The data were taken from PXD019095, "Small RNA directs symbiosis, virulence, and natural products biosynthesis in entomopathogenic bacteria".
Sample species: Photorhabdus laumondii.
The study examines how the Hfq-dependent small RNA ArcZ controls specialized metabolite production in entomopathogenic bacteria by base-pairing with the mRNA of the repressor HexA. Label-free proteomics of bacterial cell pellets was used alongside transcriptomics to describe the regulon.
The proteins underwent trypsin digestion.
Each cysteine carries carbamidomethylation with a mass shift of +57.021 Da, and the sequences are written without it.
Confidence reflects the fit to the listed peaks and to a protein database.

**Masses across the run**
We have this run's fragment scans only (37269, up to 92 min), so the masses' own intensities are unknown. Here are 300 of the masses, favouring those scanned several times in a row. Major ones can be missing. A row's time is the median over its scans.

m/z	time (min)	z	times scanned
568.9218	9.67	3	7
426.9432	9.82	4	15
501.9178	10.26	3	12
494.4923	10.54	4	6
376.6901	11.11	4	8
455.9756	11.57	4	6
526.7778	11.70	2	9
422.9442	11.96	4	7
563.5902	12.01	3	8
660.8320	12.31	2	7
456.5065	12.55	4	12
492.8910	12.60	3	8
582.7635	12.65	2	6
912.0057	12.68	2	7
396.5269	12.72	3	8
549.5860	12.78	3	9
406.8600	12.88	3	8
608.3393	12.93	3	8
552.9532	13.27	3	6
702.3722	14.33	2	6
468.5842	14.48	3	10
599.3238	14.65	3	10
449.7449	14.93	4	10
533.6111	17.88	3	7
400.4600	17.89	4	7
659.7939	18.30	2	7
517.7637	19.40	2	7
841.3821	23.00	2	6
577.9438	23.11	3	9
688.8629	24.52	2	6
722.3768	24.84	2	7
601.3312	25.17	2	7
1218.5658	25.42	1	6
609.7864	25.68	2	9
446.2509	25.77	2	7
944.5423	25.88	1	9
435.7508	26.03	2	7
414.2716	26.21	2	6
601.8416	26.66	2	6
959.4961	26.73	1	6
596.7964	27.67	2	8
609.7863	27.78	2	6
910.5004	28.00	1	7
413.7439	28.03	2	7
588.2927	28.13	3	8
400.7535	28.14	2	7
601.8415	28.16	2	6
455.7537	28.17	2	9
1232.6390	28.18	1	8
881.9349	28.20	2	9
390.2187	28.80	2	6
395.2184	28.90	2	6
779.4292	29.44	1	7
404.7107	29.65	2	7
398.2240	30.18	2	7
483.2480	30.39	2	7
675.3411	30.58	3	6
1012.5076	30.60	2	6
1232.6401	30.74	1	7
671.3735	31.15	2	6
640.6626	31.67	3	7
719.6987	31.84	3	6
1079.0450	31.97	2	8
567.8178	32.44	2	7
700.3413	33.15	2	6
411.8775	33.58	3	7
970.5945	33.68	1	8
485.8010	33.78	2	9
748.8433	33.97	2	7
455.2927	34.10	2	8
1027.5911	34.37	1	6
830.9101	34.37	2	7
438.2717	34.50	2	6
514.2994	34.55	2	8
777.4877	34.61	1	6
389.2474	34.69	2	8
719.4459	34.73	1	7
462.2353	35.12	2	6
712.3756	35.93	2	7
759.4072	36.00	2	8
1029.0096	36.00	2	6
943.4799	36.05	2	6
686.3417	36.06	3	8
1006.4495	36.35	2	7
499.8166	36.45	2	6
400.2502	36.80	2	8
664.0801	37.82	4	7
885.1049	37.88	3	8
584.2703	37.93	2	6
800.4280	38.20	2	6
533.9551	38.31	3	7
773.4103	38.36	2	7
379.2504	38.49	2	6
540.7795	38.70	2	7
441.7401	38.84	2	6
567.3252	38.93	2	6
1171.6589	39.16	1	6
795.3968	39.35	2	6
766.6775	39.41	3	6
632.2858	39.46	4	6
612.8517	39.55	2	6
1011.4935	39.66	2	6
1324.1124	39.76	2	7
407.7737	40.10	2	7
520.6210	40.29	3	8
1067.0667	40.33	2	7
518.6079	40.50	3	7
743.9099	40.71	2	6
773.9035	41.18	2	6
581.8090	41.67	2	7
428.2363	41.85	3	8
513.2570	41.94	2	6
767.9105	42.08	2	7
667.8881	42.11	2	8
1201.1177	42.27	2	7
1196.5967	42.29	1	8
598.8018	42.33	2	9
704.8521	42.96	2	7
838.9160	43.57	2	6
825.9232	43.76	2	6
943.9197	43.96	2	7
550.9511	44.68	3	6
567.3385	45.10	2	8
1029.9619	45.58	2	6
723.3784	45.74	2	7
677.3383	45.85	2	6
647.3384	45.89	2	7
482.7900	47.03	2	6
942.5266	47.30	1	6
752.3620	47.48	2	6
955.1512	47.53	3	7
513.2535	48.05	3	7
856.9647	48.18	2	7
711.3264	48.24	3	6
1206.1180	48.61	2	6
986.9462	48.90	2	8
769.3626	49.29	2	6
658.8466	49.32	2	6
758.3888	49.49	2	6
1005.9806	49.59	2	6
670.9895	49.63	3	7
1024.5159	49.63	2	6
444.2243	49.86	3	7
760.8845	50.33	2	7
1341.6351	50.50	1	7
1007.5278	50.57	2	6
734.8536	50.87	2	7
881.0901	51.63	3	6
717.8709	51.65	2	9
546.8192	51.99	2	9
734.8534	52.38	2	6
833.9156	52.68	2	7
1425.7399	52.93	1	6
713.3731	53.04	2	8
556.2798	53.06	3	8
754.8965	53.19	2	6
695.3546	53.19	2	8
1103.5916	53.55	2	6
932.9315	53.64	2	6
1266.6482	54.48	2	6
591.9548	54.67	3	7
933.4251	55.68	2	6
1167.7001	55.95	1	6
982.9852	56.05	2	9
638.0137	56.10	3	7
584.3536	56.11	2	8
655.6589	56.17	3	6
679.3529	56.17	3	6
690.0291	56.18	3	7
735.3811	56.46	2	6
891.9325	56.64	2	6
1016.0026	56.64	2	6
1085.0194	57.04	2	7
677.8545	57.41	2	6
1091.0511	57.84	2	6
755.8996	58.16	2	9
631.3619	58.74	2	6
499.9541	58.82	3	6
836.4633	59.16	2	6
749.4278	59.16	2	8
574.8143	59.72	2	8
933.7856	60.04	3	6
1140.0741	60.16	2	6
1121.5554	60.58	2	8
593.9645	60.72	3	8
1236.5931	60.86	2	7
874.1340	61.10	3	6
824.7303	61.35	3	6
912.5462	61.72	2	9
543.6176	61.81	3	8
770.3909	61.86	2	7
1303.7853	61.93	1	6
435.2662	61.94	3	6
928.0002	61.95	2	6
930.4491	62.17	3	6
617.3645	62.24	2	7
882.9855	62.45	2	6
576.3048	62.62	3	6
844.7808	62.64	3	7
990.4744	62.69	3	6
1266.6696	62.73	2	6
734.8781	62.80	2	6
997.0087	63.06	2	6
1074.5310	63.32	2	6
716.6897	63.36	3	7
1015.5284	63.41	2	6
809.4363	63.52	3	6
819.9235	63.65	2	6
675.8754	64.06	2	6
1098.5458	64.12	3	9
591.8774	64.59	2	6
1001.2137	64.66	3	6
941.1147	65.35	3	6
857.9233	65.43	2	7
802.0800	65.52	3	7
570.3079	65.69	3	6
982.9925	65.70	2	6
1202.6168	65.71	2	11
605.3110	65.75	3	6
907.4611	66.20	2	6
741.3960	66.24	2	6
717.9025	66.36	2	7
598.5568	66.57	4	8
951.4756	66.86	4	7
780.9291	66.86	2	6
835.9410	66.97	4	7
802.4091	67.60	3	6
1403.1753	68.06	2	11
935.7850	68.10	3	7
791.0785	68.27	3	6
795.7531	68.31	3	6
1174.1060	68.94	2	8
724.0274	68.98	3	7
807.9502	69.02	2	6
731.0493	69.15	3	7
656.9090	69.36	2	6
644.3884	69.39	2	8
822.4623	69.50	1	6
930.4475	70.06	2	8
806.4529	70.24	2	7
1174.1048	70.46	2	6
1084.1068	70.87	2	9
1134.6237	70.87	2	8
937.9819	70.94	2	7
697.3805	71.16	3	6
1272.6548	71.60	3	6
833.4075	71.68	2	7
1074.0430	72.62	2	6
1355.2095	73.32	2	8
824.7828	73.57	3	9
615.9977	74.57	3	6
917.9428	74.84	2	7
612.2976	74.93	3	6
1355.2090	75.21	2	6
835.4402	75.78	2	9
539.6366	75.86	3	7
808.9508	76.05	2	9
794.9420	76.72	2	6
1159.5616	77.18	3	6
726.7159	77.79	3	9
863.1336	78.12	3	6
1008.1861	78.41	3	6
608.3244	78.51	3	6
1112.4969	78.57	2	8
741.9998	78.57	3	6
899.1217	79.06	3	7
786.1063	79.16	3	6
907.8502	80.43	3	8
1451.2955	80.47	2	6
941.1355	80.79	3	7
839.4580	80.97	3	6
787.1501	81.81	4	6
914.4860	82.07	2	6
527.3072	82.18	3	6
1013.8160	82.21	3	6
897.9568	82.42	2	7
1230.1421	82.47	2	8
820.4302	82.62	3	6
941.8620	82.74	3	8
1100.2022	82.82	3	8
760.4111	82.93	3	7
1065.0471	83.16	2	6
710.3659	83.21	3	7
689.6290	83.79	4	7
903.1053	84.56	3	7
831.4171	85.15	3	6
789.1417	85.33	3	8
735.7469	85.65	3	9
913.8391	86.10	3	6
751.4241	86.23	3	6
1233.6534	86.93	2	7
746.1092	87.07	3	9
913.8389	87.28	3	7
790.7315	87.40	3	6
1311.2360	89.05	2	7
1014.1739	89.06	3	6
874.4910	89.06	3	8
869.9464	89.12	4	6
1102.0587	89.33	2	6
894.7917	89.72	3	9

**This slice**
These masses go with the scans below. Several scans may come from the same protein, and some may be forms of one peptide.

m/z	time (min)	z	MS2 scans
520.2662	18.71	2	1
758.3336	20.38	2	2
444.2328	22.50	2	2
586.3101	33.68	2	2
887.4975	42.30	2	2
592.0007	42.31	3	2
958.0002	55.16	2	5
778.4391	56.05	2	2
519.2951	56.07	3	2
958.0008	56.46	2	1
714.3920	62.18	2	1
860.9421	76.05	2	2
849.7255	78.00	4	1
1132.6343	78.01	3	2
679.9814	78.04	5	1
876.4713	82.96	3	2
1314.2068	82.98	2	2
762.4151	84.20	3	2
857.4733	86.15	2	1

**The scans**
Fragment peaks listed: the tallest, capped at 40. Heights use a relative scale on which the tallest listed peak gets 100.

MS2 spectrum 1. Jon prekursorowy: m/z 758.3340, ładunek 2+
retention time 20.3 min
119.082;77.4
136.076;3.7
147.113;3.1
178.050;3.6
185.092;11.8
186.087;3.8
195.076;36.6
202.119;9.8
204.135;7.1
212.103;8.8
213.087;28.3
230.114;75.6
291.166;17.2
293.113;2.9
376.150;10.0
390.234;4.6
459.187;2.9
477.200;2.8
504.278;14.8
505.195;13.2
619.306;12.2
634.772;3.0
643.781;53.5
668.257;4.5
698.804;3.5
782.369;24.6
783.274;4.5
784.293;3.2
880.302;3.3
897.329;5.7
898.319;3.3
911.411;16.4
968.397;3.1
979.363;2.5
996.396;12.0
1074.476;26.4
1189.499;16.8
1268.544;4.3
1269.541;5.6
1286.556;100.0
Possible peptides:
  TQPDYEYDNVSGK (prob. 0.99)
From: Oxidative stress defense protein (GPY51_07590, A0A6L9JLV2)
Fragment ions:
  147.113 y(1)
  204.135 y(2)
  291.166 y(3)
  390.234 y(4)
  504.278 y(5)
  619.306 y(6)
  782.369 y(7)
  911.411 y(8)
  1074.476 y(9)
  1189.499 y(10)
  1286.556 y(11)
  643.781 y(11)^2+
  230.114 b(2)
  1268.544 y(11)-H2O
  634.772 y(11)-H2O^2+
  698.804 y(12)-H2O^2+
  212.103 b(2)-H2O
  213.087 b(2)-NH3
  202.119 a(2)
  293.113 internal YE
  376.150 internal PDY
  505.195 internal PDYE
  668.257 internal PDYEY
  783.274 internal PDYEYD
  136.076 immonium Y
  1269.541 y(11)-H2O iso1

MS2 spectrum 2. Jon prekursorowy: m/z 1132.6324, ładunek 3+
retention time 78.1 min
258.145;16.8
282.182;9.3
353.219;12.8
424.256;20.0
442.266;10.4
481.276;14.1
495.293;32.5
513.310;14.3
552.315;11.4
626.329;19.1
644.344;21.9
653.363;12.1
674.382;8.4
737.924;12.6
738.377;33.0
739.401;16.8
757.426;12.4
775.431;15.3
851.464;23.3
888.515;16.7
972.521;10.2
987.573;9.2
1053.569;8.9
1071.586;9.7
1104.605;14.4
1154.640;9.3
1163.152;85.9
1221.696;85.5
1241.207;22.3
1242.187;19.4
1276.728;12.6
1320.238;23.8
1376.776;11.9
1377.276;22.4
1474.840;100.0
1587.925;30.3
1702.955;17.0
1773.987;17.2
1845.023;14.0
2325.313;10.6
Possible peptides:
  SLGLAAMLSAGVPLAAQAADLPGVPHVITSGNAVVK (prob. 0.99)
From: Oxidative stress defense protein (GPY51_07590, A0A6L9JLV2)
Fragment ions:
  674.382 y(7)
  775.431 y(8)
  888.515 y(9)
  1221.696 y(12)
  1474.840 y(15)
  737.924 y(15)^2+
  1587.925 y(16)
  1702.955 y(17)
  1773.987 y(18)
  1845.023 y(19)
  2325.313 y(24)
  1163.152 y(24)^2+
  1241.207 y(26)^2+
  1276.728 y(27)^2+
  1320.238 y(28)^2+
  1376.776 y(29)^2+
  258.145 b(3)
  442.266 b(5)
  513.310 b(6)
  644.344 b(7)
  757.426 b(8)
  972.521 b(11)
  1071.586 b(12)
  1154.640 y(24)-NH3^2+
  353.219 b(4)-H2O
  424.256 b(5)-H2O
  495.293 b(6)-H2O
  626.329 b(7)-H2O
  1053.569 b(12)-H2O
  282.182 internal PLA
  481.276 internal PLAAQ
  552.315 internal PLAAQA
  1377.276 y(29)^2+ iso1

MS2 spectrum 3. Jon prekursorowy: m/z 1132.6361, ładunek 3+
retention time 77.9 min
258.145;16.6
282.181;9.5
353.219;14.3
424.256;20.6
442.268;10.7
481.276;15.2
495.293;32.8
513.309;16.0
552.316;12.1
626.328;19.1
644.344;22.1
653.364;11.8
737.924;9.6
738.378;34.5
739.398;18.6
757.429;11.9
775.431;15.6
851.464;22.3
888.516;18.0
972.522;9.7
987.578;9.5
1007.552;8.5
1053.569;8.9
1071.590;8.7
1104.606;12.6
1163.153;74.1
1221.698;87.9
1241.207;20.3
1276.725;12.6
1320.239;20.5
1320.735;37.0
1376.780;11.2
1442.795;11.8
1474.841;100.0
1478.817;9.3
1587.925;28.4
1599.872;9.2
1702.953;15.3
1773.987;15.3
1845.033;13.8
Same precursor as scan 2 and at about the same time. The peaks in common include scan 2's y(17), y(18), y(19), y(24)^2+, y(26)^2+, y(27)^2+, y(28)^2+ and y(29)^2+.
Possible peptides:
  SLGLAAMLSAGVPLAAQAADLPGVPHVITSGNAVVK (prob. 0.90)
From: Oxidative stress defense protein (GPY51_07590, A0A6L9JLV2)
Fragment ions:
  775.431 y(8)
  888.516 y(9)
  987.578 y(10)
  1221.698 y(12)
  1474.841 y(15)
  737.924 y(15)^2+
  1587.925 y(16)
  1702.953 y(17)
  1773.987 y(18)
  1845.033 y(19)
  1163.153 y(24)^2+
  1241.207 y(26)^2+
  1276.725 y(27)^2+
  1320.239 y(28)^2+
  1376.780 y(29)^2+
  258.145 b(3)
  442.268 b(5)
  513.309 b(6)
  644.344 b(7)
  757.429 b(8)
  972.522 b(11)
  1071.590 b(12)
  353.219 b(4)-H2O
  424.256 b(5)-H2O
  495.293 b(6)-H2O
  626.328 b(7)-H2O
  1053.569 b(12)-H2O
  282.181 internal PLA
  481.276 internal PLAAQ
  552.316 internal PLAAQA
  1320.735 y(28)^2+ iso1

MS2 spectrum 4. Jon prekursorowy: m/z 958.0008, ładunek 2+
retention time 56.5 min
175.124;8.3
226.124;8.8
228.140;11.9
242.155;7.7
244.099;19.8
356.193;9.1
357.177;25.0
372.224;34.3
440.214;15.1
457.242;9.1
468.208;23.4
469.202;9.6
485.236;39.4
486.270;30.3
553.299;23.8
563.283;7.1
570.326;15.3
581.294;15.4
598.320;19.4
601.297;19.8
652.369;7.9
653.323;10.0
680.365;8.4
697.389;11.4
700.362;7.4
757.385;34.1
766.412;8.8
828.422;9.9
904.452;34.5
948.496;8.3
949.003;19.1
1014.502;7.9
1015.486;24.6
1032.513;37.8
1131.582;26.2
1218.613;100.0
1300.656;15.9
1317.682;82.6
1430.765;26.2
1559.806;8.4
Possible peptides:
  AGLNEIVSVQFGVDNPQK (prob. 0.99)
From: Oxidative stress defense protein (GPY51_07590, A0A6L9JLV2)
Fragment ions:
  372.224 y(3)
  486.270 y(4)
  601.297 y(5)
  700.362 y(6)
  757.385 y(7)
  904.452 y(8)
  1032.513 y(9)
  1131.582 y(10)
  1218.613 y(11)
  1317.682 y(12)
  1430.765 y(13)
  1559.806 y(14)
  356.193 b(4)
  485.236 b(5)
  598.320 b(6)
  697.389 b(7)
  1014.502 y(9)-H2O
  1015.486 y(9)-NH3
  1300.656 y(12)-NH3
  828.422 y(15)-H2O^2+
  468.208 b(5)-NH3
  581.294 b(6)-NH3
  680.365 b(7)-NH3
  766.412 b(8)-H2O
  457.242 a(5)
  570.326 a(6)
  949.003 precursor-H2O^2+
  357.177 internal LNE

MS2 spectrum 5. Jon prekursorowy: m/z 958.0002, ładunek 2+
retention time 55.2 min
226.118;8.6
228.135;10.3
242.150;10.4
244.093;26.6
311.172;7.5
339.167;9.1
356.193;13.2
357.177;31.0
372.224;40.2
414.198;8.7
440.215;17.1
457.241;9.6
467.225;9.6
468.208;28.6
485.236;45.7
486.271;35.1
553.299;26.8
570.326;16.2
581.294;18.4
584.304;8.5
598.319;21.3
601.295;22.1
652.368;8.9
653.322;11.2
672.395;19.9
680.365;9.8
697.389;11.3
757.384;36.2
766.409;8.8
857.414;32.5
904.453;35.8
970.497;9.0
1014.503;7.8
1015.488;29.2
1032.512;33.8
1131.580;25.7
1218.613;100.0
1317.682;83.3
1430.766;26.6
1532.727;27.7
Same precursor as scan 4. Shared peaks include scan 4's y(5), y(7), y(8), y(9), y(10), y(11), y(12) and y(13).
Possible peptides:
  AGLNEIVSVQFGVDNPQK (prob. 0.99)
From: Oxidative stress defense protein (GPY51_07590, A0A6L9JLV2)
Fragment ions:
  372.224 y(3)
  486.271 y(4)
  601.295 y(5)
  757.384 y(7)
  904.453 y(8)
  1032.512 y(9)
  1131.580 y(10)
  1218.613 y(11)
  1317.682 y(12)
  1430.766 y(13)
  242.150 b(3)
  356.193 b(4)
  485.236 b(5)
  598.319 b(6)
  697.389 b(7)
  1014.503 y(9)-H2O
  1015.488 y(9)-NH3
  339.167 b(4)-NH3
  467.225 b(5)-H2O
  468.208 b(5)-NH3
  581.294 b(6)-NH3
  680.365 b(7)-NH3
  766.409 b(8)-H2O
  457.241 a(5)
  570.326 a(6)
  226.118 internal PQ
  228.135 internal LN
  244.093 internal NE
  357.177 internal LNE
  414.198 internal GLNE

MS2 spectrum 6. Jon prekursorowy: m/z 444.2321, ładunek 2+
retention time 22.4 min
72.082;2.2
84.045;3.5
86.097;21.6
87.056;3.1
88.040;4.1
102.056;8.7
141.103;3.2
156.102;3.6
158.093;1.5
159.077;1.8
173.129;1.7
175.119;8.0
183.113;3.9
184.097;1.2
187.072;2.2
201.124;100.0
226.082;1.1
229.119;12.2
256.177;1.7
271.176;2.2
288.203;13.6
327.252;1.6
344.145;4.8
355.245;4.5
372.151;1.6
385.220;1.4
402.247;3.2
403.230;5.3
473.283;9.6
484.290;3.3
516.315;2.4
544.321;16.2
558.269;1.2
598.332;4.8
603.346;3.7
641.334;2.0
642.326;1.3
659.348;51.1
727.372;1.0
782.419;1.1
Possible peptides:
  DIDAANLR (prob. 0.99)
From: Oxidative stress defense protein (GPY51_07590, A0A6L9JLV2)
Fragment ions:
  175.119 y(1)
  288.203 y(2)
  402.247 y(3)
  473.283 y(4)
  544.321 y(5)
  659.348 y(6)
  229.119 b(2)
  344.145 b(3)
  158.093 y(1)-NH3
  271.176 y(2)-NH3
  385.220 y(3)-NH3
  641.334 y(6)-H2O
  642.326 y(6)-NH3
  88.040 a(1)
  201.124 a(2)
  159.077 internal DA-CO
  187.072 internal DA
  372.151 internal DAAN
  86.097 immonium L/I
  87.056 immonium N
Likely co-fragmented peptide: RVVENESLDLR (3+, m/z 443.91): b(2) 256.177, b(3) 355.245, y(3) 403.230, b(4) 484.290, y(4) 516.315, b(5) 598.332, y(5) 603.346, b(6) 727.372

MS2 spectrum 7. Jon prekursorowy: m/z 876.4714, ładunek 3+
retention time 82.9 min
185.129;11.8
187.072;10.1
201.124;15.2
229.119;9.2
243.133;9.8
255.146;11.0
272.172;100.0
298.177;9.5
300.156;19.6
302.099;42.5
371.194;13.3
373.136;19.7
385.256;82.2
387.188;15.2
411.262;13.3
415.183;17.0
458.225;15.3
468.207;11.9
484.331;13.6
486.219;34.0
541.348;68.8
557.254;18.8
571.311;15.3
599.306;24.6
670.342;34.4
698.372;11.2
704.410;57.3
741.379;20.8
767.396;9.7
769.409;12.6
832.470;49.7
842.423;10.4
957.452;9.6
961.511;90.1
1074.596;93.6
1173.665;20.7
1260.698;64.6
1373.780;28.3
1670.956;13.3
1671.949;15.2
Possible peptides:
  GEDIALAATDPSLLSVLEQYGVLPR (prob. 0.99)
From: Phosphatidylglycerol--prolipoprotein diacylglyceryl transferase (lgt, Q7N8U5)
Fragment ions:
  272.172 y(2)
  385.256 y(3)
  541.348 y(5)
  704.410 y(6)
  832.470 y(7)
  961.511 y(8)
  1074.596 y(9)
  1173.665 y(10)
  1260.698 y(11)
  1373.780 y(12)
  1670.956 y(15)
  187.072 b(2)
  302.099 b(3)
  415.183 b(4)
  486.219 b(5)
  599.306 b(6)
  670.342 b(7)
  741.379 b(8)
  842.423 b(9)
  957.452 b(10)
  255.146 y(2)-NH3
  468.207 b(5)-H2O
  387.188 a(4)
  458.225 a(5)
  571.311 a(6)
  185.129 internal IA
  201.124 internal SL
  229.119 internal DI
  243.133 internal LE
  298.177 internal PSL
  300.156 internal DIA
  371.194 internal LEQ
  411.262 internal PSLL
  1671.949 y(15) iso1

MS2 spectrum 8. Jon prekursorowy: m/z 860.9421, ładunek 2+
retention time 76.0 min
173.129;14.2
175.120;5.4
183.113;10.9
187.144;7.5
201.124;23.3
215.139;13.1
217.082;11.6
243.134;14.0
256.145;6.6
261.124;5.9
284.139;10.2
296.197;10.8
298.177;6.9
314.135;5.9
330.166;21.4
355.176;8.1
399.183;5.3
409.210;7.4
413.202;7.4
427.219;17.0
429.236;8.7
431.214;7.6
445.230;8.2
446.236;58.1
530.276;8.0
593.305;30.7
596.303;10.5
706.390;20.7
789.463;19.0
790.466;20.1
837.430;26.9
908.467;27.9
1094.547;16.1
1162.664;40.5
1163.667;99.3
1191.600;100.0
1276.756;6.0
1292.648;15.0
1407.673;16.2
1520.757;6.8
Possible peptides:
  VTLDTPWAMLFPSSR (prob. 0.99)
From: Phosphatidylglycerol--prolipoprotein diacylglyceryl transferase (lgt, Q7N8U5)
Fragment ions:
  175.120 y(1)
  446.236 y(4)
  593.305 y(5)
  706.390 y(6)
  837.430 y(7)
  908.467 y(8)
  1094.547 y(9)
  1191.600 y(10)
  596.303 y(10)^2+
  1292.648 y(11)
  1407.673 y(12)
  1520.757 y(13)
  201.124 b(2)
  429.236 b(4)
  183.113 b(2)-H2O
  296.197 b(3)-H2O
  173.129 a(2)
  187.144 internal TL-CO
  215.139 internal TL
  217.082 internal DT
  256.145 internal PW-CO
  284.139 internal PW
  314.135 internal DTP
  330.166 internal TLD
  355.176 internal PWA
  427.219 internal LDTP
  431.214 internal TLDT

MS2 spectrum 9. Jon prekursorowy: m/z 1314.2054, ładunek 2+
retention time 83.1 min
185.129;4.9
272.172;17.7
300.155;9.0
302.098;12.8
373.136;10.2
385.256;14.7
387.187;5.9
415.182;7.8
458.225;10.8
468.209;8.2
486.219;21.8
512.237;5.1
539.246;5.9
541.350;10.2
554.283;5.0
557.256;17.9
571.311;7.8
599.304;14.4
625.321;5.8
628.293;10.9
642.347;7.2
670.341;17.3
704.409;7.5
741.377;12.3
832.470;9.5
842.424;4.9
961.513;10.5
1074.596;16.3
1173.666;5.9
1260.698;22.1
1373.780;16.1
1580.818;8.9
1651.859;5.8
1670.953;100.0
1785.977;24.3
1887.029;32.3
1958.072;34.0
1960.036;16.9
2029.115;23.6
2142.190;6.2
The same neutral mass as scan 7, in a different charge state and at about the same time. Recurring here: scan 7's y(6), y(7), y(8), y(9), y(10), y(11), y(12) and y(15).
Possible peptides:
  GEDIALAATDPSLLSVLEQYGVLPR (prob. 0.99)
From: Phosphatidylglycerol--prolipoprotein diacylglyceryl transferase (lgt, Q7N8U5)
Fragment ions:
  272.172 y(2)
  385.256 y(3)
  541.350 y(5)
  704.409 y(6)
  832.470 y(7)
  961.513 y(8)
  1074.596 y(9)
  1173.666 y(10)
  1260.698 y(11)
  1373.780 y(12)
  1670.953 y(15)
  1785.977 y(16)
  1887.029 y(17)
  1958.072 y(18)
  2029.115 y(19)
  2142.190 y(20)
  302.098 b(3)
  415.182 b(4)
  486.219 b(5)
  599.304 b(6)
  670.341 b(7)
  741.377 b(8)
  842.424 b(9)
  468.209 b(5)-H2O
  387.187 a(4)
  458.225 a(5)
  571.311 a(6)
  642.347 a(7)
  185.129 internal IA
  300.155 internal DIA

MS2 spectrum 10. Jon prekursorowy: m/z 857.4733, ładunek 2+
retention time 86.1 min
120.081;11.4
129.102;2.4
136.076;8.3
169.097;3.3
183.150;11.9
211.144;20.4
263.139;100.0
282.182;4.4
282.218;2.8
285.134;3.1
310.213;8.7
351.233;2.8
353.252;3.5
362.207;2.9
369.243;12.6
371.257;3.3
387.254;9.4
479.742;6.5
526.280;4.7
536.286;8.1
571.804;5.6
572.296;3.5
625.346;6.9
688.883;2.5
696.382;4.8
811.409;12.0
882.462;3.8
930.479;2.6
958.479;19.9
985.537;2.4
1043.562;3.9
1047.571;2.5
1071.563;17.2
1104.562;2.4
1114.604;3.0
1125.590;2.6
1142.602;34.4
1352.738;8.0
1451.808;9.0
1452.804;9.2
Possible peptides:
  HFLQVADFIAPLVPF (prob. 0.99)
From: Phosphatidylglycerol--prolipoprotein diacylglyceryl transferase (lgt, Q7N8U5)
Fragment ions:
  263.139 y(2)
  362.207 y(3)
  285.134 b(2)
  526.280 b(4)
  625.346 b(5)
  696.382 b(6)
  811.409 b(7)
  958.479 b(8)
  479.742 b(8)^2+
  1071.563 b(9)
  536.286 b(9)^2+
  1142.602 b(10)
  571.804 b(10)^2+
  1352.738 b(12)
  1451.808 b(13)
  930.479 a(8)
  1043.562 a(9)
  1114.604 a(10)
  169.097 internal AP
  183.150 internal PL-CO
  211.144 internal PL
  282.182 internal IAP
  310.213 internal PLV
  120.081 immonium F
  572.296 b(10)^2+ iso1
  1452.804 b(13) iso1

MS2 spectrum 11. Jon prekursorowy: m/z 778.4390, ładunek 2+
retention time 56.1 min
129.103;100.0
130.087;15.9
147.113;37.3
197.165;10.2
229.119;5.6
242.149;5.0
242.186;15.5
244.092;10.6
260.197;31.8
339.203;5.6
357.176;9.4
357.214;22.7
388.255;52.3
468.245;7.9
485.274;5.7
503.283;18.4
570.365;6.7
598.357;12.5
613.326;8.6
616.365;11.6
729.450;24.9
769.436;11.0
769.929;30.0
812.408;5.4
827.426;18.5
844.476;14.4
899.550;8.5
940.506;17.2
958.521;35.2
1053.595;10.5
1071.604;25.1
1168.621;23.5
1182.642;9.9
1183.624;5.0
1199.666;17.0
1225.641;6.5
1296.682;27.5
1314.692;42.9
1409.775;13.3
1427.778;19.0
Possible peptides:
  KLDQLNDLLDGALK (prob. 0.99)
From: Oxidative stress defense protein (GPY51_07590, A0A6L9JLV2)
Fragment ions:
  147.113 y(1)
  260.197 y(2)
  388.255 y(4)
  503.283 y(5)
  616.365 y(6)
  729.450 y(7)
  844.476 y(8)
  958.521 y(9)
  1071.604 y(10)
  1199.666 y(11)
  1314.692 y(12)
  1427.778 y(13)
  242.186 b(2)
  357.214 b(3)
  485.274 b(4)
  598.357 b(5)
  827.426 b(7)
  940.506 b(8)
  1053.595 b(9)
  1168.621 b(10)
  1225.641 b(11)
  613.326 b(11)^2+
  1296.682 b(12)
  1409.775 b(13)
  129.103 y(1)-H2O
  130.087 y(1)-NH3
  1182.642 y(11)-NH3
  339.203 b(3)-H2O
  468.245 b(4)-NH3
  570.365 a(5)
  769.436 precursor-H2O^2+
  769.929 precursor-NH3^2+
  229.119 internal LD
  242.149 internal QL
  244.092 internal DQ
  357.176 internal LDQ

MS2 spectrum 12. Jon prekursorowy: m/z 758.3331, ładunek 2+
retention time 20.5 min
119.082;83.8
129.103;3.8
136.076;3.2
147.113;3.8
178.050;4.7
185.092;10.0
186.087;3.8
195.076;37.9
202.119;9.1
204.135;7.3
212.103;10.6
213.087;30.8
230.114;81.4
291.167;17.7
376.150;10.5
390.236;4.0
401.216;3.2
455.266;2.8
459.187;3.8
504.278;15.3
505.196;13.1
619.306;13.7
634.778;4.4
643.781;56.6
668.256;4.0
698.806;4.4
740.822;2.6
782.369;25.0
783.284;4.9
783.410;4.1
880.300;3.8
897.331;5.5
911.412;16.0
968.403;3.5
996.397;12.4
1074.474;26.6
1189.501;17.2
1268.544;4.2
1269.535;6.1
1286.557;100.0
Same precursor as scan 1 and at about the same time. Recurring here: scan 1's y(5), y(6), y(7), y(8), y(9), y(10), y(11) and y(11)^2+.
Possible peptides:
  TQPDYEYDNVSGK (prob. 0.99)
From: Oxidative stress defense protein (GPY51_07590, A0A6L9JLV2)
Fragment ions:
  147.113 y(1)
  204.135 y(2)
  291.167 y(3)
  390.236 y(4)
  504.278 y(5)
  619.306 y(6)
  782.369 y(7)
  911.412 y(8)
  1074.474 y(9)
  1189.501 y(10)
  1286.557 y(11)
  643.781 y(11)^2+
  230.114 b(2)
  129.103 y(1)-H2O
  1268.544 y(11)-H2O
  1269.535 y(11)-NH3
  634.778 y(11)-H2O^2+
  698.806 y(12)-H2O^2+
  212.103 b(2)-H2O
  213.087 b(2)-NH3
  202.119 a(2)
  376.150 internal PDY
  505.196 internal PDYE
  668.256 internal PDYEY
  783.284 internal PDYEYD
  136.076 immonium Y

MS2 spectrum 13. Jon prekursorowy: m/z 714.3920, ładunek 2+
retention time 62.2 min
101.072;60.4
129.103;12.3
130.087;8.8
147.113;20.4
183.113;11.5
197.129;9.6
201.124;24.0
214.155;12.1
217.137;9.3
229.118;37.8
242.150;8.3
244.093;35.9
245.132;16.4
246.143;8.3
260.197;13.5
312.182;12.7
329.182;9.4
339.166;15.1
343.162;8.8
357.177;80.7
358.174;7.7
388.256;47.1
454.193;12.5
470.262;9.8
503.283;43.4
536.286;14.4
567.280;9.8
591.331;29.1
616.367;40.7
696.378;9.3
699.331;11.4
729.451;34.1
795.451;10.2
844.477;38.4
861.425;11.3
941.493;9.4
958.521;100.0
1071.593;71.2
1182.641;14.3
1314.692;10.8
Compared with scan 11, the neutral mass is about 128.09 Da lighter. Recurring here: that scan's y(2), y(4), y(5), y(6), y(7), y(8), y(9) and y(12). Moved by the same mass: that scan's b(3) to 229.118 (b(2) here), b(4) to 357.177 (b(3) here), b(5) to 470.262 (b(4) here), b(7) to 699.331 (b(6) here).
Possible peptides:
  LDQLNDLLDGALK (prob. 0.99)
From: Oxidative stress defense protein (GPY51_07590, A0A6L9JLV2)
Fragment ions:
  147.113 y(1)
  260.197 y(2)
  388.256 y(4)
  503.283 y(5)
  616.367 y(6)
  729.451 y(7)
  844.477 y(8)
  958.521 y(9)
  1314.692 y(12)
  229.118 b(2)
  357.177 b(3)
  470.262 b(4)
  699.331 b(6)
  129.103 y(1)-H2O
  130.087 y(1)-NH3
  941.493 y(9)-NH3
  1182.641 y(11)-NH3
  591.331 y(11)-H2O^2+
  339.166 b(3)-H2O
  567.280 b(5)-NH3
  201.124 a(2)
  329.182 a(3)
  214.155 internal QL-CO
  242.150 internal QL
  244.093 internal DQ
  343.162 internal LND
  101.072 immonium Q

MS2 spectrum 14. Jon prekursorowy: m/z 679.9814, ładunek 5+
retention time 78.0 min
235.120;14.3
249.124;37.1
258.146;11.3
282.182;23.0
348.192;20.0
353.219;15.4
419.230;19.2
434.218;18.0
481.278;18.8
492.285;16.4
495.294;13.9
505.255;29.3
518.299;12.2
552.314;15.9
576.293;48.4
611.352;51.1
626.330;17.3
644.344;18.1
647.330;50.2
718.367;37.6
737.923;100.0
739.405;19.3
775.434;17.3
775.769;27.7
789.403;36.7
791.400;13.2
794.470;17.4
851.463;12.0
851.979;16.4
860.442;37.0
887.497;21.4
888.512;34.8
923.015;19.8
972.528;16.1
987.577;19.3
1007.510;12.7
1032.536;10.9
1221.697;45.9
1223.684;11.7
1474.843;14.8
Same neutral mass as scan 2, at another charge and at about the same time. Recurring here: that scan's b(3), b(7), b(11), y(8), y(9), y(12), y(15) and y(15)^2+.
Possible peptides:
  SLGLAAMLSAGVPLAAQAADLPGVPHVITSGNAVVK (prob. 0.90)
From: Oxidative stress defense protein (GPY51_07590, A0A6L9JLV2)
Fragment ions:
  775.434 y(8)
  888.512 y(9)
  987.577 y(10)
  1221.697 y(12)
  611.352 y(12)^2+
  1474.843 y(15)
  737.923 y(15)^2+
  492.285 y(15)^3+
  794.470 y(16)^2+
  851.979 y(17)^2+
  887.497 y(18)^2+
  923.015 y(19)^2+
  775.769 y(24)^3+
  258.146 b(3)
  644.344 b(7)
  972.528 b(11)
  353.219 b(4)-H2O
  495.294 b(6)-H2O
  626.330 b(7)-H2O
  235.120 internal PH
  282.182 internal PLA
  481.278 internal PLAAQ
  552.314 internal PLAAQA
Likely co-fragmented peptide: TFVAVADLNTFAAAAAAVCR (3+, m/z 680.35): b(2) 249.124, b(3) 348.192, b(4) 419.230, y(3) 434.218, y(4) 505.255, b(5) 518.299, y(5) 576.293, y(6) 647.330, y(7) 718.367, y(8) 789.403, y(9) 860.442, y(10) 1007.510, b(10) 1032.536

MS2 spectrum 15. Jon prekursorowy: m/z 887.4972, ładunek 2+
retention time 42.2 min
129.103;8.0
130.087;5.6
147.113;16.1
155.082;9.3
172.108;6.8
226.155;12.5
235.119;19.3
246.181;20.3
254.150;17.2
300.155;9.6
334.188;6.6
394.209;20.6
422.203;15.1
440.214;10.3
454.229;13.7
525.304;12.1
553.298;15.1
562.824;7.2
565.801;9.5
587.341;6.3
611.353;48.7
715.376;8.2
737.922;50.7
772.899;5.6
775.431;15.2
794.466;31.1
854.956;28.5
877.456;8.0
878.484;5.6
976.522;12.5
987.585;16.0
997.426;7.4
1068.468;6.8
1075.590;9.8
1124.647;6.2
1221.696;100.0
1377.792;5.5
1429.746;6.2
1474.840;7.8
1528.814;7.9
Compared with scan 14, the neutral mass is about 1621.89 Da lighter. The peaks in common include scan 14's y(8), y(10), y(12), y(12)^2+, y(15), y(15)^2+ and y(16)^2+.
Possible peptides:
  ADLPGVPHVITSGNAVVK (prob. 0.99)
From: Oxidative stress defense protein (GPY51_07590, A0A6L9JLV2)
Fragment ions:
  147.113 y(1)
  246.181 y(2)
  775.431 y(8)
  987.585 y(10)
  1124.647 y(11)
  562.824 y(11)^2+
  1221.696 y(12)
  611.353 y(12)^2+
  1377.792 y(14)
  1474.840 y(15)
  737.922 y(15)^2+
  794.466 y(16)^2+
  300.155 b(3)
  454.229 b(5)
  553.298 b(6)
  1429.746 b(15)
  715.376 b(15)^2+
  1528.814 b(16)
  129.103 y(1)-H2O
  130.087 y(1)-NH3
  525.304 a(6)
  878.484 precursor-H2O^2+
  155.082 internal PG
  235.119 internal PH
  254.150 internal PGV
  334.188 internal VPH

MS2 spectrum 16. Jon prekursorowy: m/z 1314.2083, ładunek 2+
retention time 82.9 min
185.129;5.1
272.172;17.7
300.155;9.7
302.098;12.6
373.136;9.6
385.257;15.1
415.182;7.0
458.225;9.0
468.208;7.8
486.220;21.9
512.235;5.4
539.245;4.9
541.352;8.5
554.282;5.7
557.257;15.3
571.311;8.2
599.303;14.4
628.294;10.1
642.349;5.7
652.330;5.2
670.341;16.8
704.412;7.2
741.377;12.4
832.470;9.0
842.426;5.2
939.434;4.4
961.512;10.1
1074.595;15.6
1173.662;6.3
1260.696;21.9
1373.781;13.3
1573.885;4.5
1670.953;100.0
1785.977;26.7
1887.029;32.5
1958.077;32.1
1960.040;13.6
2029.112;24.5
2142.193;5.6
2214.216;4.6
The same precursor as scan 9 and at about the same time. The peaks in common include scan 9's y(11), y(12), y(15), y(16), y(17), y(18), y(19) and y(20).
Possible peptides:
  GEDIALAATDPSLLSVLEQYGVLPR (prob. 0.99)
From: Phosphatidylglycerol--prolipoprotein diacylglyceryl transferase (lgt, Q7N8U5)
Fragment ions:
  272.172 y(2)
  385.257 y(3)
  541.352 y(5)
  704.412 y(6)
  832.470 y(7)
  961.512 y(8)
  1074.595 y(9)
  1173.662 y(10)
  1260.696 y(11)
  1373.781 y(12)
  1573.885 y(14)
  1670.953 y(15)
  1785.977 y(16)
  1887.029 y(17)
  1958.077 y(18)
  2029.112 y(19)
  2142.193 y(20)
  302.098 b(3)
  415.182 b(4)
  486.220 b(5)
  599.303 b(6)
  670.341 b(7)
  741.377 b(8)
  842.426 b(9)
  468.208 b(5)-H2O
  652.330 b(7)-H2O
  939.434 b(10)-H2O
  458.225 a(5)
  571.311 a(6)
  642.349 a(7)
  185.129 internal IA
  300.155 internal DIA

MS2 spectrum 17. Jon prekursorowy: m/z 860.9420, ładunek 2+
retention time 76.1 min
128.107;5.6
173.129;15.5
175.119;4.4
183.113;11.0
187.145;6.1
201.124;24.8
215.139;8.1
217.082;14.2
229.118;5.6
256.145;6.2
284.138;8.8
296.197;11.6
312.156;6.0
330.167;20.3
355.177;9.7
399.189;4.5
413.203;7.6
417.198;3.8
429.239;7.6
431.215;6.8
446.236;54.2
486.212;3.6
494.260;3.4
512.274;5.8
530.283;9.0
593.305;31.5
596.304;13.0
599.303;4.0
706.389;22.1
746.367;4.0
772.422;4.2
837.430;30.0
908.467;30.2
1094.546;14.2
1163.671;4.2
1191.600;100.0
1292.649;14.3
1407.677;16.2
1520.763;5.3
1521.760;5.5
Same precursor as scan 8 and at about the same time. Recurring here: scan 8's y(7), y(8), y(9), y(10), y(10)^2+, y(11), y(12) and y(13).
Possible peptides:
  VTLDTPWAMLFPSSR (prob. 0.99)
From: Phosphatidylglycerol--prolipoprotein diacylglyceryl transferase (lgt, Q7N8U5)
Fragment ions:
  175.119 y(1)
  446.236 y(4)
  593.305 y(5)
  706.389 y(6)
  837.430 y(7)
  908.467 y(8)
  1094.546 y(9)
  1191.600 y(10)
  596.304 y(10)^2+
  1292.649 y(11)
  1407.677 y(12)
  1520.763 y(13)
  201.124 b(2)
  429.239 b(4)
  530.283 b(5)
  183.113 b(2)-H2O
  296.197 b(3)-H2O
  512.274 b(5)-H2O
  173.129 a(2)
  187.145 internal TL-CO
  215.139 internal TL
  217.082 internal DT
  229.118 internal LD
  256.145 internal PW-CO
  284.138 internal PW
  312.156 internal TLD-H2O
  330.167 internal TLD
  355.177 internal PWA
  431.215 internal TLDT
  486.212 internal PWAM
  599.303 internal PWAML
  746.367 internal PWAMLF
  1521.760 y(13) iso1

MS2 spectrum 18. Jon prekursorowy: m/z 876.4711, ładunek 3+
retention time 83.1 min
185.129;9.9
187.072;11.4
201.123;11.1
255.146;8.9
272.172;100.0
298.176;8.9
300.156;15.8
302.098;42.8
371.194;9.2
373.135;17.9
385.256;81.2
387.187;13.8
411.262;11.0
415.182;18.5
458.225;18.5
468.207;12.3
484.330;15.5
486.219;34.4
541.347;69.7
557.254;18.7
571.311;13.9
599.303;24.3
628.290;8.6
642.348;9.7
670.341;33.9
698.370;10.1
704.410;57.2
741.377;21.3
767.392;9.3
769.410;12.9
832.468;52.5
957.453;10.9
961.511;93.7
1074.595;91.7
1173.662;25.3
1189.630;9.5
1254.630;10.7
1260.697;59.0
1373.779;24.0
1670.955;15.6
Same precursor as scan 7 and at about the same time. Recurring here: that scan's y(6), y(7), y(8), y(9), y(10), y(11), y(12) and y(15).
Possible peptides:
  GEDIALAATDPSLLSVLEQYGVLPR (prob. 0.99)
From: Phosphatidylglycerol--prolipoprotein diacylglyceryl transferase (lgt, Q7N8U5)
Fragment ions:
  272.172 y(2)
  385.256 y(3)
  541.347 y(5)
  704.410 y(6)
  832.468 y(7)
  961.511 y(8)
  1074.595 y(9)
  1173.662 y(10)
  1260.697 y(11)
  1373.779 y(12)
  1670.955 y(15)
  187.072 b(2)
  302.098 b(3)
  415.182 b(4)
  486.219 b(5)
  599.303 b(6)
  670.341 b(7)
  741.377 b(8)
  957.453 b(10)
  1254.630 b(13)
  255.146 y(2)-NH3
  468.207 b(5)-H2O
  387.187 a(4)
  458.225 a(5)
  571.311 a(6)
  642.348 a(7)
  185.129 internal IA
  201.123 internal SL
  298.176 internal PSL
  300.156 internal DIA
  371.194 internal LEQ
  411.262 internal PSLL

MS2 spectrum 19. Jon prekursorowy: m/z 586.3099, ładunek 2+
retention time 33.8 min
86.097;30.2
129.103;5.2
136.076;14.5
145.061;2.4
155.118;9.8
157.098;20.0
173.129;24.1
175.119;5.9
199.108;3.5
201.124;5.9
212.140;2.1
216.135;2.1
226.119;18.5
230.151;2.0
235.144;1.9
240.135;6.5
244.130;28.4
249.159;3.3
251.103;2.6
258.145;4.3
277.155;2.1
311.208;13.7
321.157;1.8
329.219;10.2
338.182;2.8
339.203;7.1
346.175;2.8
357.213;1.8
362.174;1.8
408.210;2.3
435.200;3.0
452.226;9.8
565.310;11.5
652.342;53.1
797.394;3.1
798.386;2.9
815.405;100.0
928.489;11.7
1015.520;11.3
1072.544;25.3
Possible peptides:
  VGSIYSINYR (prob. 0.99)
From: Oxidative stress defense protein (GPY51_07590, A0A6L9JLV2)
Fragment ions:
  175.119 y(1)
  338.182 y(2)
  452.226 y(3)
  565.310 y(4)
  652.342 y(5)
  815.405 y(6)
  408.210 y(6)^2+
  928.489 y(7)
  1015.520 y(8)
  1072.544 y(9)
  157.098 b(2)
  244.130 b(3)
  357.213 b(4)
  321.157 y(2)-NH3
  435.200 y(3)-NH3
  797.394 y(6)-H2O
  798.386 y(6)-NH3
  226.119 b(3)-H2O
  339.203 b(4)-H2O
  129.103 a(2)
  216.135 a(3)
  329.219 a(4)
  145.061 internal GS
  173.129 internal SI-CO
  201.124 internal SI
  240.135 internal GSI-H2O
  249.159 internal IY-CO
  251.103 internal YS
  258.145 internal GSI
  277.155 internal IY
  86.097 immonium L/I
  136.076 immonium Y

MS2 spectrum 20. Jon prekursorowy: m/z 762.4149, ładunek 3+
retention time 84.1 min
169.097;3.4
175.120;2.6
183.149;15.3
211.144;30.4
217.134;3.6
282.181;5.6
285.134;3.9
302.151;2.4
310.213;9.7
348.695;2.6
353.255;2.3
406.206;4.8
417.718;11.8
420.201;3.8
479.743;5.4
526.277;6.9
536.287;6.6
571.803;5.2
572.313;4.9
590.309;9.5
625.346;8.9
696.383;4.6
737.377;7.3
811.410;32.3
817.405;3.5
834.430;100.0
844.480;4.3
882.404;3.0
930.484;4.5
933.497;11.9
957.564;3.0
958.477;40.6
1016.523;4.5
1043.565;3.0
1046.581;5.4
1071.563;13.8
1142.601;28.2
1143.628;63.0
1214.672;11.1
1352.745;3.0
Relative to scan 10, this peptide measures about 571.29 Da heavier. Shared peaks include scan 10's b(7), b(8), b(8)^2+, b(9), b(9)^2+, b(10), b(10)^2+ and b(12). Moved by the same mass: scan 10's y(2) to 834.430 (y(8) here), y(3) to 933.497 (y(9) here).
Possible peptides:
  HFLQVADFIAPLVPFGLGMGR (prob. 0.99)
From: Phosphatidylglycerol--prolipoprotein diacylglyceryl transferase (lgt, Q7N8U5)
Fragment ions:
  175.120 y(1)
  420.201 y(4)
  590.309 y(6)
  737.377 y(7)
  834.430 y(8)
  417.718 y(8)^2+
  933.497 y(9)
  1046.581 y(10)
  1143.628 y(11)
  1214.672 y(12)
  285.134 b(2)
  526.277 b(4)
  625.346 b(5)
  696.383 b(6)
  348.695 b(6)^2+
  811.410 b(7)
  406.206 b(7)^2+
  958.477 b(8)
  479.743 b(8)^2+
  1071.563 b(9)
  536.287 b(9)^2+
  1142.601 b(10)
  571.803 b(10)^2+
  1352.745 b(12)
  817.405 y(8)-NH3
  930.484 a(8)
  1043.565 a(9)
  169.097 internal AP
  183.149 internal PL-CO
  211.144 internal PL
  282.181 internal IAP
  302.151 internal PFG
  310.213 internal PLV
  572.313 b(10)^2+ iso1

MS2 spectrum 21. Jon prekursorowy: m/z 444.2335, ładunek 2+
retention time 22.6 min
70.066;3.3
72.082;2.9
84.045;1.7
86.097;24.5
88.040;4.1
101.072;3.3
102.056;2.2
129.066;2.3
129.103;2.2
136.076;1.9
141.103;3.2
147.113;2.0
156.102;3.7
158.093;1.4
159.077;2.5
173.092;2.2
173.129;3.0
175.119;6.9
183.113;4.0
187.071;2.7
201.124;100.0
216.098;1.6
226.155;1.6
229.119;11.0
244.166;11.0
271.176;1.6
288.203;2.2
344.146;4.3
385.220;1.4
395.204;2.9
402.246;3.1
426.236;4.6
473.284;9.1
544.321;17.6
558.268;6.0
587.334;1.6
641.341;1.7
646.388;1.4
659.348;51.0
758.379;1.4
Same precursor as scan 6 and at about the same time. The peaks in common include scan 6's b(2), b(3), y(1), y(2), y(3), y(4), y(5) and y(6).
Possible peptides:
  DIDAANLR (prob. 0.99)
From: Oxidative stress defense protein (GPY51_07590, A0A6L9JLV2)
Fragment ions:
  175.119 y(1)
  288.203 y(2)
  402.246 y(3)
  473.284 y(4)
  544.321 y(5)
  659.348 y(6)
  229.119 b(2)
  344.146 b(3)
  158.093 y(1)-NH3
  271.176 y(2)-NH3
  385.220 y(3)-NH3
  641.341 y(6)-H2O
  88.040 a(1)
  201.124 a(2)
  159.077 internal DA-CO
  187.071 internal DA
  86.097 immonium L/I
Likely co-fragmented peptide: GASLYGYR (2+, m/z 443.73): b(2) 129.066, b(3) 216.098, y(3) 395.204, y(4) 558.268, y(6) 758.379

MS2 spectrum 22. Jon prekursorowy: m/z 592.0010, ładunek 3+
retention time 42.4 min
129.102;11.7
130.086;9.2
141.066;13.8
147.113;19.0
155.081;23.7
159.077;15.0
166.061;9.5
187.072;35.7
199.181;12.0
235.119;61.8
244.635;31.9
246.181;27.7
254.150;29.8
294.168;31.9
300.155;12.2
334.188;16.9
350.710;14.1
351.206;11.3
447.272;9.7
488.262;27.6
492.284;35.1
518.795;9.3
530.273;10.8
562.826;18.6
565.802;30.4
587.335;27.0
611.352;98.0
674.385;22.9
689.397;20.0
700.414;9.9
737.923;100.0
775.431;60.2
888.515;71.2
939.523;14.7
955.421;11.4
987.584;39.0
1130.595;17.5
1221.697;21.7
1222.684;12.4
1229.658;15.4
The same neutral mass as scan 15, at another charge and at about the same time. Recurring here: that scan's y(1), y(2), y(8), y(10), y(11)^2+, y(12), y(12)^2+ and y(15)^2+.
Possible peptides:
  ADLPGVPHVITSGNAVVK (prob. 0.99)
From: Oxidative stress defense protein (GPY51_07590, A0A6L9JLV2)
Fragment ions:
  147.113 y(1)
  246.181 y(2)
  674.385 y(7)
  775.431 y(8)
  888.515 y(9)
  987.584 y(10)
  562.826 y(11)^2+
  1221.697 y(12)
  611.352 y(12)^2+
  689.397 y(14)^2+
  737.923 y(15)^2+
  492.284 y(15)^3+
  187.072 b(2)
  300.155 b(3)
  129.102 y(1)-H2O
  130.086 y(1)-NH3
  159.077 a(2)
  155.081 internal PG
  235.119 internal PH
  254.150 internal PGV
  334.188 internal VPH
  351.206 internal PGVP
  447.272 internal PHVI
  488.262 internal PGVPH
  587.335 internal PGVPHV
  1222.684 y(12) iso1

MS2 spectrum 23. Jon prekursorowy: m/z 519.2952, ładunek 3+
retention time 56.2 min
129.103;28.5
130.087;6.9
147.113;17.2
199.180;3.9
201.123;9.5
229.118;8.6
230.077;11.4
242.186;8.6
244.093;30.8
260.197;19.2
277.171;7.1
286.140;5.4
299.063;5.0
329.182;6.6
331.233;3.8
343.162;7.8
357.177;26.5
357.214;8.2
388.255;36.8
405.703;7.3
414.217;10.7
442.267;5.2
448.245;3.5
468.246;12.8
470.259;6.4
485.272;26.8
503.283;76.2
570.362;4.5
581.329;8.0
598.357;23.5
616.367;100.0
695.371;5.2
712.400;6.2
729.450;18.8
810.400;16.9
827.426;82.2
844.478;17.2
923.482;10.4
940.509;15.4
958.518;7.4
Same neutral mass as scan 11, at another charge and at about the same time. Recurring here: that scan's y(1), y(2), y(4), y(5), y(6), y(7), y(8) and y(9).
Possible peptides:
  KLDQLNDLLDGALK (prob. 0.99)
From: Oxidative stress defense protein (GPY51_07590, A0A6L9JLV2)
Fragment ions:
  147.113 y(1)
  260.197 y(2)
  331.233 y(3)
  388.255 y(4)
  503.283 y(5)
  616.367 y(6)
  729.450 y(7)
  844.478 y(8)
  958.518 y(9)
  242.186 b(2)
  357.214 b(3)
  485.272 b(4)
  598.357 b(5)
  712.400 b(6)
  827.426 b(7)
  414.217 b(7)^2+
  940.509 b(8)
  129.103 y(1)-H2O
  130.087 y(1)-NH3
  468.246 b(4)-NH3
  581.329 b(5)-NH3
  695.371 b(6)-NH3
  810.400 b(7)-NH3
  405.703 b(7)-NH3^2+
  923.482 b(8)-NH3
  570.362 a(5)
  201.123 internal LD-CO
  229.118 internal LD
  230.077 internal ND
  244.093 internal DQ
  286.140 internal LDG
  343.162 internal LND
  357.177 internal LDQ
  470.259 internal LDQL

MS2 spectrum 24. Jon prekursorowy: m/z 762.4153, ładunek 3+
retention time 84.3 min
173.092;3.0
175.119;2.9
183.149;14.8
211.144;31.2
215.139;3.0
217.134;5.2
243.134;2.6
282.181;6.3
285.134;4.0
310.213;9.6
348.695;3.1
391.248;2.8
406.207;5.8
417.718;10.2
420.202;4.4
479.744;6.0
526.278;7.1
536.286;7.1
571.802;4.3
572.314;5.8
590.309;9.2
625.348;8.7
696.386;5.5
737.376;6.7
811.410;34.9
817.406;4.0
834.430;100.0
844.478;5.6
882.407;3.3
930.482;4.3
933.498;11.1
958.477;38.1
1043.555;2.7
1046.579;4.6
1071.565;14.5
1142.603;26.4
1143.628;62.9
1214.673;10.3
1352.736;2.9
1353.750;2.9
Same precursor as scan 20 and at about the same time. The peaks in common include that scan's y(6), y(7), y(8), y(8)^2+, y(9), y(10), y(11) and y(12).
Possible peptides:
  HFLQVADFIAPLVPFGLGMGR (prob. 0.99)
From: Phosphatidylglycerol--prolipoprotein diacylglyceryl transferase (lgt, Q7N8U5)
Fragment ions:
  175.119 y(1)
  420.202 y(4)
  590.309 y(6)
  737.376 y(7)
  834.430 y(8)
  417.718 y(8)^2+
  933.498 y(9)
  1046.579 y(10)
  1143.628 y(11)
  1214.673 y(12)
  285.134 b(2)
  526.278 b(4)
  625.348 b(5)
  696.386 b(6)
  348.695 b(6)^2+
  811.410 b(7)
  406.207 b(7)^2+
  958.477 b(8)
  479.744 b(8)^2+
  1071.565 b(9)
  536.286 b(9)^2+
  1142.603 b(10)
  571.802 b(10)^2+
  1352.736 b(12)
  817.406 y(8)-NH3
  930.482 a(8)
  1043.555 a(9)
  183.149 internal PL-CO
  211.144 internal PL
  282.181 internal IAP
  310.213 internal PLV
  572.314 b(10)^2+ iso1
  1353.750 b(12) iso1

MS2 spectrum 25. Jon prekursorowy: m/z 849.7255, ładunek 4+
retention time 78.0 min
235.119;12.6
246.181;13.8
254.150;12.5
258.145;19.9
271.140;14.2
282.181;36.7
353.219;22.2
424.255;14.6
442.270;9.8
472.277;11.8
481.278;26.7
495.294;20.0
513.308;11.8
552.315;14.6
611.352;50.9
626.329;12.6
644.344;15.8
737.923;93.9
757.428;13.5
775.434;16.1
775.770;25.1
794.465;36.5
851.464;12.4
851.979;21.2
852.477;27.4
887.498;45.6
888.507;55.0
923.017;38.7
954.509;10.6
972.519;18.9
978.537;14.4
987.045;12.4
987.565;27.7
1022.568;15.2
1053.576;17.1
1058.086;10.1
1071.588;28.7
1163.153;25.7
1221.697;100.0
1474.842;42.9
Same neutral mass as scan 14, at another charge and at about the same time. Recurring here: scan 14's y(12)^2+, y(15), y(15)^2+, y(16)^2+, y(17)^2+, y(18)^2+, y(19)^2+ and y(24)^3+.
Possible peptides:
  SLGLAAMLSAGVPLAAQAADLPGVPHVITSGNAVVK (prob. 0.99)
From: Oxidative stress defense protein (GPY51_07590, A0A6L9JLV2)
Fragment ions:
  246.181 y(2)
  775.434 y(8)
  1221.697 y(12)
  611.352 y(12)^2+
  1474.842 y(15)
  737.923 y(15)^2+
  794.465 y(16)^2+
  851.979 y(17)^2+
  887.498 y(18)^2+
  923.017 y(19)^2+
  987.045 y(20)^2+
  1022.568 y(21)^2+
  1058.086 y(22)^2+
  1163.153 y(24)^2+
  775.770 y(24)^3+
  258.145 b(3)
  442.270 b(5)
  513.308 b(6)
  644.344 b(7)
  757.428 b(8)
  972.519 b(11)
  1071.588 b(12)
  978.537 y(20)-NH3^2+
  353.219 b(4)-H2O
  424.255 b(5)-H2O
  495.294 b(6)-H2O
  626.329 b(7)-H2O
  954.509 b(11)-H2O
  1053.576 b(12)-H2O
  235.119 internal PH
  254.150 internal GVP
  271.140 internal AAQ
  282.181 internal PLA
  481.278 internal PLAAQ
  552.315 internal PLAAQA
  852.477 y(17)^2+ iso1

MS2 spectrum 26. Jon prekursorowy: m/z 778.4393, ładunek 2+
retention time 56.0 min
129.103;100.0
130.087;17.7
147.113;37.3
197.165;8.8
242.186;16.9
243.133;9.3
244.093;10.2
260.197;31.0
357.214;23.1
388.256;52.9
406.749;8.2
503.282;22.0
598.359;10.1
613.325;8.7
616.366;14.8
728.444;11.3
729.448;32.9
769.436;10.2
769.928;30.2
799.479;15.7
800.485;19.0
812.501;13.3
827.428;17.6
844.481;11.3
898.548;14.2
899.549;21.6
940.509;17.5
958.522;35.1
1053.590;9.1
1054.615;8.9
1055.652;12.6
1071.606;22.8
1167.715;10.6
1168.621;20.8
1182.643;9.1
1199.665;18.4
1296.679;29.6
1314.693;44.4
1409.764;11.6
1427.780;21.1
The same neutral mass as scan 23, at another charge and at about the same time. Recurring here: scan 23's y(1), y(2), y(4), y(5), y(6), y(7), y(8) and y(9).
Possible peptides:
  KLDQLNDLLDGALK (prob. 0.99)
From: Oxidative stress defense protein (GPY51_07590, A0A6L9JLV2)
Fragment ions:
  147.113 y(1)
  260.197 y(2)
  388.256 y(4)
  503.282 y(5)
  616.366 y(6)
  729.448 y(7)
  844.481 y(8)
  958.522 y(9)
  1071.606 y(10)
  1199.665 y(11)
  1314.693 y(12)
  1427.780 y(13)
  242.186 b(2)
  357.214 b(3)
  598.359 b(5)
  827.428 b(7)
  940.509 b(8)
  1053.590 b(9)
  1168.621 b(10)
  613.325 b(11)^2+
  1296.679 b(12)
  1409.764 b(13)
  129.103 y(1)-H2O
  130.087 y(1)-NH3
  1182.643 y(11)-NH3
  769.436 precursor-H2O^2+
  769.928 precursor-NH3^2+
  244.093 internal DQ

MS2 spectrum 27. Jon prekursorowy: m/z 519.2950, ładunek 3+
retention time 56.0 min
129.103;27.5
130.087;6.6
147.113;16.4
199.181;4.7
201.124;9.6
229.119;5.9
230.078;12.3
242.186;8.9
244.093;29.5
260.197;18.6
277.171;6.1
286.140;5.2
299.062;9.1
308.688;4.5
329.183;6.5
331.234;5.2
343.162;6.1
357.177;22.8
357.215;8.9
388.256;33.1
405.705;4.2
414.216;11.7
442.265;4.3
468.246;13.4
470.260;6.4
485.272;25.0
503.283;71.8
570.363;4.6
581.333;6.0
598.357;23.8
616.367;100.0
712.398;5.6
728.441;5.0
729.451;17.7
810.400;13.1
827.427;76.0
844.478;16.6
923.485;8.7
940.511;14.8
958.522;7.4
Same neutral mass as scan 11, at another charge and at about the same time. The peaks in common include scan 11's y(1), y(2), y(4), y(5), y(6), y(7), y(8) and y(9).
Possible peptides:
  KLDQLNDLLDGALK (prob. 0.99)
From: Oxidative stress defense protein (GPY51_07590, A0A6L9JLV2)
Fragment ions:
  147.113 y(1)
  260.197 y(2)
  331.234 y(3)
  388.256 y(4)
  503.283 y(5)
  616.367 y(6)
  308.688 y(6)^2+
  729.451 y(7)
  844.478 y(8)
  958.522 y(9)
  242.186 b(2)
  357.215 b(3)
  485.272 b(4)
  598.357 b(5)
  712.398 b(6)
  827.427 b(7)
  414.216 b(7)^2+
  940.511 b(8)
  129.103 y(1)-H2O
  130.087 y(1)-NH3
  468.246 b(4)-NH3
  581.333 b(5)-NH3
  810.400 b(7)-NH3
  405.705 b(7)-NH3^2+
  923.485 b(8)-NH3
  570.363 a(5)
  201.124 internal LD-CO
  229.119 internal LD
  230.078 internal ND
  244.093 internal DQ
  286.140 internal LDG
  343.162 internal LND
  357.177 internal LDQ
  470.260 internal LDQL

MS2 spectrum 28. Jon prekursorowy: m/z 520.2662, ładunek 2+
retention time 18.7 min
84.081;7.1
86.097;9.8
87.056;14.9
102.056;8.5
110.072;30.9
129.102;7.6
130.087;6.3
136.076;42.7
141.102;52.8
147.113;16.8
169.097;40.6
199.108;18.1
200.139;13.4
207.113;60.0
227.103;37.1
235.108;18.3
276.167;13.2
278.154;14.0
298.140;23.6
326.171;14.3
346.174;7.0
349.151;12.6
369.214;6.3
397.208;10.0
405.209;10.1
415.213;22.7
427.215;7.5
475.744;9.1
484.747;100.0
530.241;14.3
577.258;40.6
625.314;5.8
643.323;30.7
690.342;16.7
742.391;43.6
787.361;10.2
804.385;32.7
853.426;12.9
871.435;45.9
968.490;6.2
Possible peptides:
  APEVIDHMK (prob. 0.99)
From: Oxidative stress defense protein (GPY51_07590, A0A6L9JLV2)
Fragment ions:
  147.113 y(1)
  278.154 y(2)
  415.213 y(3)
  530.241 y(4)
  643.323 y(5)
  742.391 y(6)
  871.435 y(7)
  968.490 y(8)
  484.747 y(8)^2+
  169.097 b(2)
  298.140 b(3)
  397.208 b(4)
  625.314 b(6)
  129.102 y(1)-H2O
  130.087 y(1)-NH3
  853.426 y(7)-H2O
  427.215 y(7)-H2O^2+
  475.744 y(8)-H2O^2+
  141.102 a(2)
  369.214 a(4)
  199.108 internal PE-CO
  227.103 internal PE
  326.171 internal PEV
  84.081 immonium K-NH3
  86.097 immonium L/I
  102.056 immonium E
  110.072 immonium H

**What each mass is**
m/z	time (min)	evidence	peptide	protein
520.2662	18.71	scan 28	APEVIDHMK	Oxidative stress defense protein (A0A6L9JLV2)
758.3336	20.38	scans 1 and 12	TQPDYEYDNVSGK	Oxidative stress defense protein (A0A6L9JLV2)
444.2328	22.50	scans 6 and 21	DIDAANLR	Oxidative stress defense protein (A0A6L9JLV2)
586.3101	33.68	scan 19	VGSIYSINYR	Oxidative stress defense protein (A0A6L9JLV2)
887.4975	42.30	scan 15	ADLPGVPHVITSGNAVVK	Oxidative stress defense protein (A0A6L9JLV2)
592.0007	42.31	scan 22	ADLPGVPHVITSGNAVVK	Oxidative stress defense protein (A0A6L9JLV2)
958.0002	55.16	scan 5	AGLNEIVSVQFGVDNPQK	Oxidative stress defense protein (A0A6L9JLV2)
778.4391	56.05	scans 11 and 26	KLDQLNDLLDGALK	Oxidative stress defense protein (A0A6L9JLV2)
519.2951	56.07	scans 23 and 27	KLDQLNDLLDGALK	Oxidative stress defense protein (A0A6L9JLV2)
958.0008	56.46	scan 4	AGLNEIVSVQFGVDNPQK	Oxidative stress defense protein (A0A6L9JLV2)
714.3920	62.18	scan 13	LDQLNDLLDGALK	Oxidative stress defense protein (A0A6L9JLV2)
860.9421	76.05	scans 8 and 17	VTLDTPWAMLFPSSR	lgt
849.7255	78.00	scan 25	SLGLAAMLSAGVPLAAQAADLPGVPHVITSGNAVVK	Oxidative stress defense protein (A0A6L9JLV2)
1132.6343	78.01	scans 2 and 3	SLGLAAMLSAGVPLAAQAADLPGVPHVITSGNAVVK	Oxidative stress defense protein (A0A6L9JLV2)
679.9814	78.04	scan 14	SLGLAAMLSAGVPLAAQAADLPGVPHVITSGNAVVK	Oxidative stress defense protein (A0A6L9JLV2)
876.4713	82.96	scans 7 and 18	GEDIALAATDPSLLSVLEQYGVLPR	lgt
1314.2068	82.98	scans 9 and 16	GEDIALAATDPSLLSVLEQYGVLPR	lgt
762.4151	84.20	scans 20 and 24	HFLQVADFIAPLVPFGLGMGR	lgt
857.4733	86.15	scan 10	HFLQVADFIAPLVPF	lgt

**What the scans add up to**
- Scans 1, 2, 3, 4, 5, 6, 11, 12, 13, 14, 15, 19, 21, 22, 23, 25, 26, 27 and 28: 9 peptides of Oxidative stress defense protein (GPY51_07590, A0A6L9JLV2). These scans cover residues 5-40, 86-106, 124-155 and 183-201 of its 240 residues.
- Scans 7, 8, 9, 10, 16, 17, 18, 20 and 24: 4 peptides of Phosphatidylglycerol--prolipoprotein diacylglyceryl transferase (lgt, Q7N8U5). These scans cover residues 123-143 and 156-195 of its 291 residues.